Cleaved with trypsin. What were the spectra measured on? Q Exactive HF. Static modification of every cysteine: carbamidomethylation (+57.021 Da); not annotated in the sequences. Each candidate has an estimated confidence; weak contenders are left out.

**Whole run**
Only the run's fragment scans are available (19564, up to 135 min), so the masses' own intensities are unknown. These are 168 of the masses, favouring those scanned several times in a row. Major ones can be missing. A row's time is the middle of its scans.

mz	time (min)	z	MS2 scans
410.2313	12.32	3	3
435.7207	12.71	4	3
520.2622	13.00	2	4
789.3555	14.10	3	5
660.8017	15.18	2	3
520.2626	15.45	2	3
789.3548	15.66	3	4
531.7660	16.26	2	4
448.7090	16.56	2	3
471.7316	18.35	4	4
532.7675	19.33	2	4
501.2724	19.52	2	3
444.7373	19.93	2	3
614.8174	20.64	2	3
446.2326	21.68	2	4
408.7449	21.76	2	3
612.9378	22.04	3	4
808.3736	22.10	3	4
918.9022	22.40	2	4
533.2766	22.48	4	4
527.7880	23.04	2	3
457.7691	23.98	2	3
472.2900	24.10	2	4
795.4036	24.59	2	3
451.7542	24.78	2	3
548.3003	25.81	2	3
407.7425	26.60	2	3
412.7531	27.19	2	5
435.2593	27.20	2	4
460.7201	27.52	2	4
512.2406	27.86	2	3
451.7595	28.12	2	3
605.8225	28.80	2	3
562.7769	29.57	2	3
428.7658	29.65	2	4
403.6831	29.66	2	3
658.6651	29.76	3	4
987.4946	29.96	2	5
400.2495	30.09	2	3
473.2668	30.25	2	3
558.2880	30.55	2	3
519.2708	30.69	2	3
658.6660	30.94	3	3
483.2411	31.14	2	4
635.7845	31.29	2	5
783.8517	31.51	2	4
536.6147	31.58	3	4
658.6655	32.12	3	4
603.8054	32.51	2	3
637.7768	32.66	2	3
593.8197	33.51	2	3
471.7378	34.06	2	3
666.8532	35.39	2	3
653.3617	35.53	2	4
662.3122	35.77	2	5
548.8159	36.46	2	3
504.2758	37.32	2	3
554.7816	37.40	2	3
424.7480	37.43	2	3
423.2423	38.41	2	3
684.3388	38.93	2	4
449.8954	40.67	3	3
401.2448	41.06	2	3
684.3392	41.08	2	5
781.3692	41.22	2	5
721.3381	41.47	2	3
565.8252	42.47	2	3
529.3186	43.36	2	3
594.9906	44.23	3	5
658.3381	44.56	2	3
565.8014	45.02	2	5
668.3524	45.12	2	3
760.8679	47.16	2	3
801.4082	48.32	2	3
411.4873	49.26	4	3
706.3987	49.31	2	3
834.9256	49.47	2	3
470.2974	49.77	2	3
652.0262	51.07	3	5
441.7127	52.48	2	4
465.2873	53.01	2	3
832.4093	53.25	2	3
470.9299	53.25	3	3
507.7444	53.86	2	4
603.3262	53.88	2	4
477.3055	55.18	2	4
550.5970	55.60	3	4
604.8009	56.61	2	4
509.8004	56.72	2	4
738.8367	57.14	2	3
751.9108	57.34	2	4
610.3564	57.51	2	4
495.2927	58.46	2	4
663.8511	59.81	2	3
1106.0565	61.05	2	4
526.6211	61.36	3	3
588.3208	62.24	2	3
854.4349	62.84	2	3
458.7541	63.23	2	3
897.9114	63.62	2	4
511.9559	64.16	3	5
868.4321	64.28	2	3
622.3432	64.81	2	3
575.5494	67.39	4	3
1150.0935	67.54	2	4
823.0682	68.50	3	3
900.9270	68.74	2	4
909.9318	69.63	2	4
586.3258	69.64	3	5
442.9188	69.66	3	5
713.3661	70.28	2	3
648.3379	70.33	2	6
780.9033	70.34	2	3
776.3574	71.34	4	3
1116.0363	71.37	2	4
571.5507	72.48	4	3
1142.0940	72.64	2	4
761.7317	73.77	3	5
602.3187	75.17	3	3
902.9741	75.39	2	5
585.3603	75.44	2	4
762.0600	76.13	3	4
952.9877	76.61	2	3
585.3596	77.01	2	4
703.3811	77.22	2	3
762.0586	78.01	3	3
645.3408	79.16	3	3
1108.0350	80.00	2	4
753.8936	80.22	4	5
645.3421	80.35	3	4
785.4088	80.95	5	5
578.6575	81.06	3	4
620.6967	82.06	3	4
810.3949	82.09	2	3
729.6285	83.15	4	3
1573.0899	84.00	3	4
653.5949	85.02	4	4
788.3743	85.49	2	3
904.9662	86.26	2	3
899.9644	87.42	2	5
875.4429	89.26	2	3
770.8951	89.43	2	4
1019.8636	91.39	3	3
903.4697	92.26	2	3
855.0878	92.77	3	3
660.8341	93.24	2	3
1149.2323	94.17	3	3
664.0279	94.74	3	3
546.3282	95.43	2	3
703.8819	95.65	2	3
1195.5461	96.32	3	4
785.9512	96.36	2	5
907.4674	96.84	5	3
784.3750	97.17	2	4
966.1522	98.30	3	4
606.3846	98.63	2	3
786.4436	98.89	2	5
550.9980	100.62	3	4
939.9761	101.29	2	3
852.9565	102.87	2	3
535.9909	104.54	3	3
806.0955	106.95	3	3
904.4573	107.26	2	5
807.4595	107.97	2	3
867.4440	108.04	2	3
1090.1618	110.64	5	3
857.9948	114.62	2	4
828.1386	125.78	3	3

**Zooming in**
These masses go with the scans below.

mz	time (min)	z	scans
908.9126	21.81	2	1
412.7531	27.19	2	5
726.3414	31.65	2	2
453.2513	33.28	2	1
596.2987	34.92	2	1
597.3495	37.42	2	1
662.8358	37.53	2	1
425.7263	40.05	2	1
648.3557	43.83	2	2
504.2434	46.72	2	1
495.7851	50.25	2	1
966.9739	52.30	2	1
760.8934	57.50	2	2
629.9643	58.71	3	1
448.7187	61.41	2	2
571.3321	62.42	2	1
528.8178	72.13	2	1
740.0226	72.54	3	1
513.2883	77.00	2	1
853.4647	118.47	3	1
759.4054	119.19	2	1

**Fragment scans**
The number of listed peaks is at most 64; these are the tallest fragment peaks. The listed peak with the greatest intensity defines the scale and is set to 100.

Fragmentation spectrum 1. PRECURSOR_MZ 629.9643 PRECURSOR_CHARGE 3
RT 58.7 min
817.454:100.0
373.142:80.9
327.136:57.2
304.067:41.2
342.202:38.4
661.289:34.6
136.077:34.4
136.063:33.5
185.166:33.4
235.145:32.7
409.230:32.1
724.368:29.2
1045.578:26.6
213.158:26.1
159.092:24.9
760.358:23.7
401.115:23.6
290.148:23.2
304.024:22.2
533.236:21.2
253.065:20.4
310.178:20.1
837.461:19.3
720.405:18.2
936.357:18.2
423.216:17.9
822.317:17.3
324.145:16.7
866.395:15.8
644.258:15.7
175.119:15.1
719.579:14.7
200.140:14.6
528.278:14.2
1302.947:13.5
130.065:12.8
Sequences that fit:
1) YVWHVWEQVQQDDR (fairly high, 90%)
Peak assignments:
175.119	y1 +R
290.148	y2 +D
533.236	y4 +QD
661.289	y5 +Q
760.358	y6 +V
644.258	y5-NH3
235.145	a2
423.216	int VWH
136.077	Y immonium
159.092	W immonium

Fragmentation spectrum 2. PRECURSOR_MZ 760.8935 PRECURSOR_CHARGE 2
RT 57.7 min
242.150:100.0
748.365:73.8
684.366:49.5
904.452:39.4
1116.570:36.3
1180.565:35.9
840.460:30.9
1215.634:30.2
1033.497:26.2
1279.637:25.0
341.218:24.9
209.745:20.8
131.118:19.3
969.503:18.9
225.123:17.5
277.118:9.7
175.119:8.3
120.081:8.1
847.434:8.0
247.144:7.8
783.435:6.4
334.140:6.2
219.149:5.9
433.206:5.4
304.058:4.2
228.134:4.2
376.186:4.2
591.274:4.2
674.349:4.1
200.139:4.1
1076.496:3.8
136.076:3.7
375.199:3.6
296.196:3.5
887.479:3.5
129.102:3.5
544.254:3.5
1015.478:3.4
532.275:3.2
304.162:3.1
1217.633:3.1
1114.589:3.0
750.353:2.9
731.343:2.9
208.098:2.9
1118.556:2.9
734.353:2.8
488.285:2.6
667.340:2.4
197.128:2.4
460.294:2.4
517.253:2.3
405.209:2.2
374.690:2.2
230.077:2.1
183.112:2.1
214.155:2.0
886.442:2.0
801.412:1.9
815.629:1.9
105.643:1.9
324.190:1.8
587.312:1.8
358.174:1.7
Sequences that fit:
1) LQVFEGVPTM(+15.99)VER (high, 99%)
Peak assignments:
175.119	y1 +R
304.162	y2 +E
748.365	y6
374.690	y6(2+)
847.434	y7 +V
904.452	y8 +G
1033.497	y9 +E
517.253	y9(2+)
1180.565	y10 +F
1279.637	y11 +V
242.150	b2 +LQ
341.218	b3 +V
488.285	b4 +F
674.349	b6 +EG
1118.556	b10
1217.633	b11 +V
587.312	y5-CH4SO
684.366	y6-CH4SO
731.343	y6-NH3
783.435	y7-CH4SO
840.460	y8-CH4SO
886.442	y8-H2O
969.503	y9-CH4SO
1015.478	y9-H2O
1116.570	y10-CH4SO
1215.634	y11-CH4SO
225.123	b2-NH3
324.190	b3-NH3
214.155	a2
460.294	a4
197.128	int VP
200.139	int QV-CO
219.149	int VF-CO
228.134	int QV
247.144	int VF
277.118	int FE
334.140	int FEG
358.174	int VFE-H2O
375.199	int QVF
376.186	int VFE
433.206	int VFEG
120.081	F immonium

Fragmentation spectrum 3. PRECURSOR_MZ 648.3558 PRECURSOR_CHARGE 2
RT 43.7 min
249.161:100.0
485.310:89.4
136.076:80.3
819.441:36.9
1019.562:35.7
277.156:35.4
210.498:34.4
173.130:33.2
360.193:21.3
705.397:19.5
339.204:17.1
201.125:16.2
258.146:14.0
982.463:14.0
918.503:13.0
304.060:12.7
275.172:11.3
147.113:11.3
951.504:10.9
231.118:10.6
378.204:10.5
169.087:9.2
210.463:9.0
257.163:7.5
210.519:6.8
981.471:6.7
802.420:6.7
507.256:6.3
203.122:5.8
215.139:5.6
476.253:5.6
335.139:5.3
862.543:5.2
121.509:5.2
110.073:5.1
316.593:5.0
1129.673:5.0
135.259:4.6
Sequences that fit:
1) YITVNGYPIQK (high, 99%)
Peak assignments:
147.113	y1 +K
275.172	y2 +Q
485.310	y4 +PI
705.397	y6 +GY
819.441	y7 +N
918.503	y8 +V
1019.562	y9 +T
277.156	b2 +YI
378.204	b3 +T
257.163	y2-H2O
258.146	y2-NH3
802.420	y7-NH3
360.193	b3-H2O
249.161	a2
173.130	int TV-CO
201.125	int TV
215.139	int IT
335.139	int NGY
339.204	int PIQ
136.076	Y immonium

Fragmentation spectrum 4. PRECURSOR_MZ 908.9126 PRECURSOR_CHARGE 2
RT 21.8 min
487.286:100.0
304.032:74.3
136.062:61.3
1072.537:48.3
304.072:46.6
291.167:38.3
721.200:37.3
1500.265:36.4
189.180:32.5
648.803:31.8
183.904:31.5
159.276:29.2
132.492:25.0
Sequences that fit:
1) DSGSPETAGEGENVPVSGK (low, 60%)
Peak assignments:
291.167	y3 +SGK
487.286	y5 +PV
1072.537	y11

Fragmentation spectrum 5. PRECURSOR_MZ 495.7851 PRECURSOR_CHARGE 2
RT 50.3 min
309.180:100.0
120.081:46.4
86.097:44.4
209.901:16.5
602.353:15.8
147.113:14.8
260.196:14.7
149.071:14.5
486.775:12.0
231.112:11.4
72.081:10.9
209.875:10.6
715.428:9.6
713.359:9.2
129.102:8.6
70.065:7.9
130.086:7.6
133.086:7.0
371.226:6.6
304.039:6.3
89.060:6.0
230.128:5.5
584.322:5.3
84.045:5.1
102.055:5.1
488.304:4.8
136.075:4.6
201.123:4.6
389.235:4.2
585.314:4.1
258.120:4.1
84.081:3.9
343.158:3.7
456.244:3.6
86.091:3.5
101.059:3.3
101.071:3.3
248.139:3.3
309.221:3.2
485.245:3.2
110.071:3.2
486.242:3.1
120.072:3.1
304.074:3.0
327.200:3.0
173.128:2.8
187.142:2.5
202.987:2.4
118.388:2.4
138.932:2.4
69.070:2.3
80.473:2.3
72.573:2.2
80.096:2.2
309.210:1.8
Sequences that fit:
1) QFINVEIK (high, 99%)
Peak assignments:
147.113	y1 +K
260.196	y2 +I
389.235	y3 +E
488.304	y4 +V
602.353	y5 +N
715.428	y6 +I
129.102	y1-H2O
130.086	y1-NH3
371.226	y3-H2O
258.120	b2-H2O
485.245	b4-H2O
486.242	b4-NH3
584.322	b5-H2O
585.314	b5-NH3
713.359	b6-H2O
101.071	a1
248.139	a2
486.775	precursor-H2O(2+)
327.200	int INV
343.158	int NVE
456.244	int INVE
72.081	V immonium
84.045	E-H2O immonium
84.081	K-NH3 immonium
86.097	L/I immonium
102.055	E immonium
120.081	F immonium

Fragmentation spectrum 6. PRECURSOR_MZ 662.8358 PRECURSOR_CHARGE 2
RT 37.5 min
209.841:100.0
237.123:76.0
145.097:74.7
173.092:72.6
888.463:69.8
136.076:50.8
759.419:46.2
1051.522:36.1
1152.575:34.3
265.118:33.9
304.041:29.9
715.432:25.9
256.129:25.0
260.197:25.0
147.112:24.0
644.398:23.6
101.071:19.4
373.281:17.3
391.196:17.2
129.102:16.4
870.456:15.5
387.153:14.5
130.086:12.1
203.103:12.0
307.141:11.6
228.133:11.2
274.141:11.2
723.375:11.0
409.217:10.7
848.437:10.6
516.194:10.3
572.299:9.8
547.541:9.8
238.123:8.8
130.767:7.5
Sequences that fit:
1) TATYEDGDVIIK (high, 99%)
Peak assignments:
147.112	y1 +K
260.197	y2 +I
373.281	y3 +I
644.398	y6 +GDV
759.419	y7 +D
888.463	y8 +E
1051.522	y9 +Y
1152.575	y10 +T
173.092	b2 +TA
274.141	b3 +T
129.102	y1-H2O
130.086	y1-NH3
870.456	y8-H2O
256.129	b3-H2O
145.097	a2
237.123	int TY-CO
265.118	int TY
387.153	int DGDV
136.076	Y immonium

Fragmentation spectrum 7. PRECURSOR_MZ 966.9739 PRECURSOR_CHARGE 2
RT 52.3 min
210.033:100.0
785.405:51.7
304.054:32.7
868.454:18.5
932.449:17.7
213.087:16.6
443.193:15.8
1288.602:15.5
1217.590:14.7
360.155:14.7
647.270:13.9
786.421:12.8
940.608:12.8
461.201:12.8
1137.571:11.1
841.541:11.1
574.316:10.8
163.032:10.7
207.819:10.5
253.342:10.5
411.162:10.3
Sequences that fit:
1) IAPDFTADAVM(+15.99)PNGEIQK (fairly high, 90%)
Peak assignments:
574.316	y5
785.405	y7 +PN
932.449	y8 +M(+15.99)
1217.590	y11 +DAV
1288.602	y12 +A
360.155	int PDF
461.201	int PDFT

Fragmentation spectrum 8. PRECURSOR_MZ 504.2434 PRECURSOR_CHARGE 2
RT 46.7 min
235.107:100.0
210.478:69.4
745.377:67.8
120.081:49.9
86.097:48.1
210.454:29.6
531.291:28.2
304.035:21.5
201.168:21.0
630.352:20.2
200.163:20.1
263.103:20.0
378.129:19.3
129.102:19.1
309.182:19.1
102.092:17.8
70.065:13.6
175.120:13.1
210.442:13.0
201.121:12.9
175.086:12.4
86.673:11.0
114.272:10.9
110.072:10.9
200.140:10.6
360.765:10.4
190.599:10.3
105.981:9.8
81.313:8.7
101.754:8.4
Sequences that fit:
1) DFDVENIR (high, 99%)
Peak assignments:
175.120	y1 +R
531.291	y4 +ENI
630.352	y5 +V
745.377	y6 +D
263.103	b2 +DF
378.129	b3 +D
235.107	a2
86.097	L/I immonium
120.081	F immonium

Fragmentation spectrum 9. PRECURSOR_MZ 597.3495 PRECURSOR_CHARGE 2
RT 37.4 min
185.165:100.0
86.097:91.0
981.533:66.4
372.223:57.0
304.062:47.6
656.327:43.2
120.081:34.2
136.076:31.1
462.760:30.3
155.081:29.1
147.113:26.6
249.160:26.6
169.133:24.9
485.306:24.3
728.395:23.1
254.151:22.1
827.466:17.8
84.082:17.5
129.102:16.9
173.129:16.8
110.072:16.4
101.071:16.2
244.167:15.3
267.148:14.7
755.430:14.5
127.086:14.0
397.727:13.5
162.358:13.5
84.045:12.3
Sequences that fit:
1) LVGPVQDLPQK (high, 99%)
Peak assignments:
147.113	y1 +K
372.223	y3 +PQ
485.306	y4 +L
728.395	y6 +QD
827.466	y7 +V
462.760	y8(2+) +P
981.533	y9 +G
129.102	y1-H2O
185.165	a2
127.086	int GP-CO
155.081	int GP
254.151	int VGP
84.045	Q-NH3 immonium
84.082	K-NH3 immonium
86.097	L/I immonium
101.071	Q immonium

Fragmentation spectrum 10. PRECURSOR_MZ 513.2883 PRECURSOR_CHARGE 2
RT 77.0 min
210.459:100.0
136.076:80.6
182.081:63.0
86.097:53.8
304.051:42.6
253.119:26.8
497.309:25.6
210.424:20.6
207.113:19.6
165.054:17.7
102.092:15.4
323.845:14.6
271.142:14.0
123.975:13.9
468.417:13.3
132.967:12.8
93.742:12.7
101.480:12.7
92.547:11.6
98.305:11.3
Sequences that fit:
1) IAAQLLYAY (fairly high, 90%)
Peak assignments:
182.081	y1 +Y
253.119	y2 +A
497.309	b5
271.142	int AAQ
86.097	L/I immonium
136.076	Y immonium

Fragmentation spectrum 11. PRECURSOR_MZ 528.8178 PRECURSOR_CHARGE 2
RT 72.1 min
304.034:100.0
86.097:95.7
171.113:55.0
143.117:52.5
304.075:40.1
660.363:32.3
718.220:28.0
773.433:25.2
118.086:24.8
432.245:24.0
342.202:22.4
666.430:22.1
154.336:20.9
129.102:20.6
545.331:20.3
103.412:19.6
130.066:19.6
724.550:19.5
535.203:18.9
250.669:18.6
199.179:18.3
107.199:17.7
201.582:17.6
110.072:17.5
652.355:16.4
Sequences that fit:
1) AVLLDLVEGK (high, 99%)
Peak assignments:
432.245	y4
545.331	y5 +L
660.363	y6 +D
773.433	y7 +L
171.113	b2 +AV
129.102	y1-H2O
143.117	a2
342.202	int LLD
86.097	L/I immonium

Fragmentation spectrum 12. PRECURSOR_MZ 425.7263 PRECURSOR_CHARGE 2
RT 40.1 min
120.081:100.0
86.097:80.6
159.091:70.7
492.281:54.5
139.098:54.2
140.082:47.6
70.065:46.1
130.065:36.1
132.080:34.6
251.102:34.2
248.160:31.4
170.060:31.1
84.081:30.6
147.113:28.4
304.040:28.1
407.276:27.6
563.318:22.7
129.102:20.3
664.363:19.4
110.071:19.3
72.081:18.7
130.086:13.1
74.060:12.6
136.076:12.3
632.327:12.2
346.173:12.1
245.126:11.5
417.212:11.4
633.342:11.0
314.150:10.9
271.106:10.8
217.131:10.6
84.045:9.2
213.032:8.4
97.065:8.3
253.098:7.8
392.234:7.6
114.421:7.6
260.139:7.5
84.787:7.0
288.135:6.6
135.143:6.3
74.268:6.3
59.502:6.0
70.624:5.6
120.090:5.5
Sequences that fit:
1) WTAPFTK (high, 99%)
Peak assignments:
147.113	y1 +K
248.160	y2 +T
492.281	y4 +PF
563.318	y5 +A
664.363	y6 +T
288.135	b2 +WT
129.102	y1-H2O
130.086	y1-NH3
260.139	a2
417.212	precursor-NH3(2+)
346.173	int PFT
70.065	P immonium
74.060	T immonium
84.081	K-NH3 immonium
120.081	F immonium
159.091	W immonium

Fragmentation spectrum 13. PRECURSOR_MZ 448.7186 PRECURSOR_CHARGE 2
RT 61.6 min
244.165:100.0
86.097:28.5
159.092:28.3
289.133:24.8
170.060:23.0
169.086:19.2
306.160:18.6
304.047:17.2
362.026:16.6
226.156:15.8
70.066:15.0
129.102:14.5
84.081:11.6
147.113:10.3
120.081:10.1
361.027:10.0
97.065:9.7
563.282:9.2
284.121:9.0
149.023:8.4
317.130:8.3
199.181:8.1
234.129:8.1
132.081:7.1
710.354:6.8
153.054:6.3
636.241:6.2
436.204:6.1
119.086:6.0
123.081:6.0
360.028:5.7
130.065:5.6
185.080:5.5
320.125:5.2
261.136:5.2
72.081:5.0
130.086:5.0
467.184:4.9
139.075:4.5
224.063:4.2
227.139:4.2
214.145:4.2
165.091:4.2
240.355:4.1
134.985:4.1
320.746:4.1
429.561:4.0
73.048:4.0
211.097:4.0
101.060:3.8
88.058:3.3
Sequences that fit:
1) WFFGDPK (high, 98%)
Peak assignments:
147.113	y1 +K
244.165	y2 +P
563.282	y5 +FGD
710.354	y6 +F
129.102	y1-H2O
130.086	y1-NH3
226.156	y2-H2O
227.139	y2-NH3
306.160	a2
320.125	int FGD
70.066	P immonium
84.081	K-NH3 immonium
120.081	F immonium
159.092	W immonium

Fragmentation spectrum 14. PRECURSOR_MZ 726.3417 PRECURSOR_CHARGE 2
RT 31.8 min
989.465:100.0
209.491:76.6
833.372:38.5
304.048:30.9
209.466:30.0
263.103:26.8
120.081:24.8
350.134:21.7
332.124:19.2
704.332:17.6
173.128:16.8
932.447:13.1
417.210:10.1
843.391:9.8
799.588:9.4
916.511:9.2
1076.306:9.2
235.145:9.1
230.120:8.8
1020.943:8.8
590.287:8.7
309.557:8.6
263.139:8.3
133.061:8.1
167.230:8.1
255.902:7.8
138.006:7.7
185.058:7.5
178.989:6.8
Sequences that fit:
1) FDSIGVENTEANR (high, 99%)
Peak assignments:
590.287	y5
704.332	y6 +N
833.372	y7 +E
932.447	y8 +V
989.465	y9 +G
263.103	b2 +FD
350.134	b3 +S
332.124	b3-H2O
120.081	F immonium

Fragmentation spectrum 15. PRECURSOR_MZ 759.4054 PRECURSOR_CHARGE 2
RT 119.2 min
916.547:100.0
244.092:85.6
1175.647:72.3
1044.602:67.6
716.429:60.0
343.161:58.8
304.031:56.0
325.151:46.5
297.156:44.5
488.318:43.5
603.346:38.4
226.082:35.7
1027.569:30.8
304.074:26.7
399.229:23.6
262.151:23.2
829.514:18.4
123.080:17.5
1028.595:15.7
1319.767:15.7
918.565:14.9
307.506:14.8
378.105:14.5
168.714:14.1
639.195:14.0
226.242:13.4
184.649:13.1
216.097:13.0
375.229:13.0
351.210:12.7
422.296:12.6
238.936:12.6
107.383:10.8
Sequences that fit:
1) ENVMQSLIDLLSR (high, 99%)
Peak assignments:
262.151	y2 +SR
488.318	y4 +LL
603.346	y5 +D
716.429	y6 +I
829.514	y7 +L
916.547	y8 +S
1044.602	y9 +Q
1175.647	y10 +M
244.092	b2 +EN
343.161	b3 +V
1027.569	y9-NH3
226.082	b2-H2O
325.151	b3-H2O
216.097	a2

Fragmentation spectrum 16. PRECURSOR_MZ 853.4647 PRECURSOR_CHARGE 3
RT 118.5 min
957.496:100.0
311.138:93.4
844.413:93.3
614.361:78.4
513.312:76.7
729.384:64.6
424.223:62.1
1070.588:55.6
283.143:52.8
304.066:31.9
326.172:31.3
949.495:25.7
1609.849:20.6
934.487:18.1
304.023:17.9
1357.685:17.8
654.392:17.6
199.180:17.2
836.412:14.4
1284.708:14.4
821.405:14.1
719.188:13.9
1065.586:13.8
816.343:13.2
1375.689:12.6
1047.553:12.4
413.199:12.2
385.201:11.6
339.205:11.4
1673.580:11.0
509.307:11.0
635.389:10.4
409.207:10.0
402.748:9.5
Sequences that fit:
1) YFILPDSLPLDTLLIDDTPLQR (high, 99%)
Peak assignments:
513.312	y4
614.361	y5 +T
729.384	y6 +D
844.413	y7 +D
957.496	y8 +I
1070.588	y9 +L
1284.708	y11 +TL
1609.849	y14 +PLD
311.138	b2 +YF
424.223	b3 +I
836.412	b7
949.495	b8 +L
1375.689	b12
1357.685	b12-H2O
283.143	a2
326.172	int LPD
413.199	int LPDS

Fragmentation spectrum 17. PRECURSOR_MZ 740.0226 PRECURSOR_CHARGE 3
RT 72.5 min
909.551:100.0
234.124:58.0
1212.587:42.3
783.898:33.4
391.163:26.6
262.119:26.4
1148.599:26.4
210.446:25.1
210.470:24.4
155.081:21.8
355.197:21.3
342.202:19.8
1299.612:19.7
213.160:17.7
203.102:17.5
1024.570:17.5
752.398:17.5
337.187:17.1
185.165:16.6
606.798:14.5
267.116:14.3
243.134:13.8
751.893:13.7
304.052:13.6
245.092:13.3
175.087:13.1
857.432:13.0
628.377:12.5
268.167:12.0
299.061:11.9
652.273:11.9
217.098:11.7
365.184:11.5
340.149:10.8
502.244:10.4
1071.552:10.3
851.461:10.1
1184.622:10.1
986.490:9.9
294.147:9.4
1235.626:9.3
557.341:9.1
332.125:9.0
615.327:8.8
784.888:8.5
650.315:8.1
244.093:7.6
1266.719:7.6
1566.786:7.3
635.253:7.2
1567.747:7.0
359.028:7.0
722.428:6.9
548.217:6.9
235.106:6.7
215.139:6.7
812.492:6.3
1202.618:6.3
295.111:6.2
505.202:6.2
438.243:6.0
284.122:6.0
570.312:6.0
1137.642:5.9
Sequences that fit:
1) NFENFPGLSPEELELHAM(+15.99)K (high, 99%)
Peak assignments:
294.147	y2 +M(+15.99)K
365.184	y3 +A
502.244	y4 +H
615.327	y5 +L
986.490	y8 +ELE
1212.587	y10 +PE
606.798	y10(2+)
1299.612	y11 +S
650.315	y11(2+)
1566.786	y14 +PGL
783.898	y14(2+)
857.432	y15(2+) +F
262.119	b2 +NF
391.163	b3 +E
505.202	b4 +N
652.273	b5 +F
438.243	y4-CH4SO
1148.599	y10-CH4SO
1235.626	y11-CH4SO
751.893	y14-CH4SO(2+)
245.092	b2-NH3
635.253	b5-NH3
234.124	a2
268.167	int PGL
355.197	int PGLS
752.398	y14-CH4SO(2+) M+1

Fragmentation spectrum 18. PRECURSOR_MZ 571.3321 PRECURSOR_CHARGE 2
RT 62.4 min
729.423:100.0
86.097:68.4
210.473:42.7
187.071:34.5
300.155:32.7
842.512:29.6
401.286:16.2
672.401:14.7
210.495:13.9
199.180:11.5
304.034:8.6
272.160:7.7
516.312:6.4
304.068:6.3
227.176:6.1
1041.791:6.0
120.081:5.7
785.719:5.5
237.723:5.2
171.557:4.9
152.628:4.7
Sequences that fit:
1) GELIGGVDIIR (high, 99%)
Peak assignments:
401.286	y3 +IIR
516.312	y4 +D
672.401	y6 +GV
729.423	y7 +G
842.512	y8 +I
187.071	b2 +GE
300.155	b3 +L
272.160	a3
199.180	int LI-CO
227.176	int LI
86.097	L/I immonium

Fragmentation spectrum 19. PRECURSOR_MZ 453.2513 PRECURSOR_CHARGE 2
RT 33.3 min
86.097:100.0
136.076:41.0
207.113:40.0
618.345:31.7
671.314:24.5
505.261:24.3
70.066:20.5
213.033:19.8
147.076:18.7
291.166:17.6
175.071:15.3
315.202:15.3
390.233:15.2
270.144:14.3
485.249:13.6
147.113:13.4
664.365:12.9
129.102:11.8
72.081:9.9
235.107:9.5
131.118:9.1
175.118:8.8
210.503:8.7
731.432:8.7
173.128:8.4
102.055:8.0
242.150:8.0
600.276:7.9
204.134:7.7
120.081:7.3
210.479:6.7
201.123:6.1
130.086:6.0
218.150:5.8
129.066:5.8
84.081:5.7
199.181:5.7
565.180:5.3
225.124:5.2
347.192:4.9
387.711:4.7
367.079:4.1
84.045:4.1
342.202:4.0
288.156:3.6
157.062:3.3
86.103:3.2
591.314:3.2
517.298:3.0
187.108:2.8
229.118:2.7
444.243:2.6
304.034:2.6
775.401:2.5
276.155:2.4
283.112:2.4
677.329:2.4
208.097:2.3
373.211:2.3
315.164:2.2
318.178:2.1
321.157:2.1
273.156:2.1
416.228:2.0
Sequences that fit:
1) SSLLDVSGK (high, 99%)
Peak assignments:
147.113	y1 +K
204.134	y2 +G
291.166	y3 +S
390.233	y4 +V
505.261	y5 +D
618.345	y6 +L
731.432	y7 +L
175.071	b2 +SS
288.156	b3 +L
129.102	y1-H2O
130.086	y1-NH3
187.108	y2-NH3
273.156	y3-H2O
373.211	y4-NH3
157.062	b2-H2O
270.144	b3-H2O
147.076	a2
444.243	precursor-H2O(2+)
173.128	int SL-CO
201.123	int SL
229.118	int LD
342.202	int LLD
72.081	V immonium
84.081	K-NH3 immonium
86.097	L/I immonium

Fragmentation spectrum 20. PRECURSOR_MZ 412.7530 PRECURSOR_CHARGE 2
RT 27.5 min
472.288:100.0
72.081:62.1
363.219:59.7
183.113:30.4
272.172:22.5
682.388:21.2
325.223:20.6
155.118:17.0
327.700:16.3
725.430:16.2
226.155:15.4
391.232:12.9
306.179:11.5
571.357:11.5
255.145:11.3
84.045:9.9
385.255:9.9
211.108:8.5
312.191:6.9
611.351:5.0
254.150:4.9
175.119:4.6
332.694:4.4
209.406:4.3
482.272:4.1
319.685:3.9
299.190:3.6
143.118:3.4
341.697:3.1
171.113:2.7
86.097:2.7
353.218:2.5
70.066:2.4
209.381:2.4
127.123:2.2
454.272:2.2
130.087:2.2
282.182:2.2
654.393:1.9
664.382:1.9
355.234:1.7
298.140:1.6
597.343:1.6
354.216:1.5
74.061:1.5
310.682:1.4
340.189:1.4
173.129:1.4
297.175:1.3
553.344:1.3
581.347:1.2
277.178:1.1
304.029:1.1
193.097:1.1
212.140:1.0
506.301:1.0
Sequences that fit:
1) KPEVVPR (low, 45%)
2) KEVPVPR (very low, 10%)
Peak assignments for the leading candidate:
175.119	y1 +R
272.172	y2 +P
226.155	b2 +KP
255.145	y2-NH3
354.216	y3-NH3
340.189	y6-NH3(2+)
70.066	P immonium
72.081	V immonium
84.045	E-H2O immonium

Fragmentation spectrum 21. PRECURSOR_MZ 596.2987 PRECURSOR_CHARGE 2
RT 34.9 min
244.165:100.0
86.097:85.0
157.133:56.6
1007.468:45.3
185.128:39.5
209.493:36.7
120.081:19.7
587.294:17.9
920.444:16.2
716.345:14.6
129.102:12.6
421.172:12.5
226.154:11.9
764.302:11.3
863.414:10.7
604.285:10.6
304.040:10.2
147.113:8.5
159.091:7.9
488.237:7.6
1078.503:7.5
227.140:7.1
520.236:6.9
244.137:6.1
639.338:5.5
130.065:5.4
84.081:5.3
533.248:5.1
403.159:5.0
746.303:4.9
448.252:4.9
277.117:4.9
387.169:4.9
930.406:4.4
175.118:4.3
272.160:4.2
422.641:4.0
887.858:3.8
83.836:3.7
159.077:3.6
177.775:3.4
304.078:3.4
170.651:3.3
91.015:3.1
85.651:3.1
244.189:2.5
Sequences that fit:
1) LASGFEVEDPK (high, 99%)
Peak assignments:
147.113	y1 +K
244.165	y2 +P
488.237	y4 +ED
716.345	y6 +EV
863.414	y7 +F
920.444	y8 +G
1007.468	y9 +S
1078.503	y10 +A
185.128	b2 +LA
272.160	b3 +S
129.102	y1-H2O
226.154	y2-H2O
227.140	y2-NH3
157.133	a2
159.077	int AS
277.117	int FE
421.172	int SGFE
84.081	K-NH3 immonium
86.097	L/I immonium
120.081	F immonium

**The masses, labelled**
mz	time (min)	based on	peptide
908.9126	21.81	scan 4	DSGSPETAGEGENVPVSGK (uncertain)
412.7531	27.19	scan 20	KPEVVPR (only a guess)
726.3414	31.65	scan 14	FDSIGVENTEANR
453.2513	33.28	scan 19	SSLLDVSGK
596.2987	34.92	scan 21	LASGFEVEDPK
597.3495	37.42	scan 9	LVGPVQDLPQK
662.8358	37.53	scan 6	TATYEDGDVIIK
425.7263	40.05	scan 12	WTAPFTK
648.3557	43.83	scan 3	YITVNGYPIQK
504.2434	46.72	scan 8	DFDVENIR
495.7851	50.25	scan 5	QFINVEIK
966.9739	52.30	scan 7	IAPDFTADAVM(+15.99)PNGEIQK
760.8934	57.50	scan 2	LQVFEGVPTM(+15.99)VER
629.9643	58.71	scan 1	YVWHVWEQVQQDDR
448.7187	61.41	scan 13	WFFGDPK
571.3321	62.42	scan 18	GELIGGVDIIR
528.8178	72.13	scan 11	AVLLDLVEGK
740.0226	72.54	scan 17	NFENFPGLSPEELELHAM(+15.99)K
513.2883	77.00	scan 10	IAAQLLYAY
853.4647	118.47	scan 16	YFILPDSLPLDTLLIDDTPLQR
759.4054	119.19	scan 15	ENVMQSLIDLLSR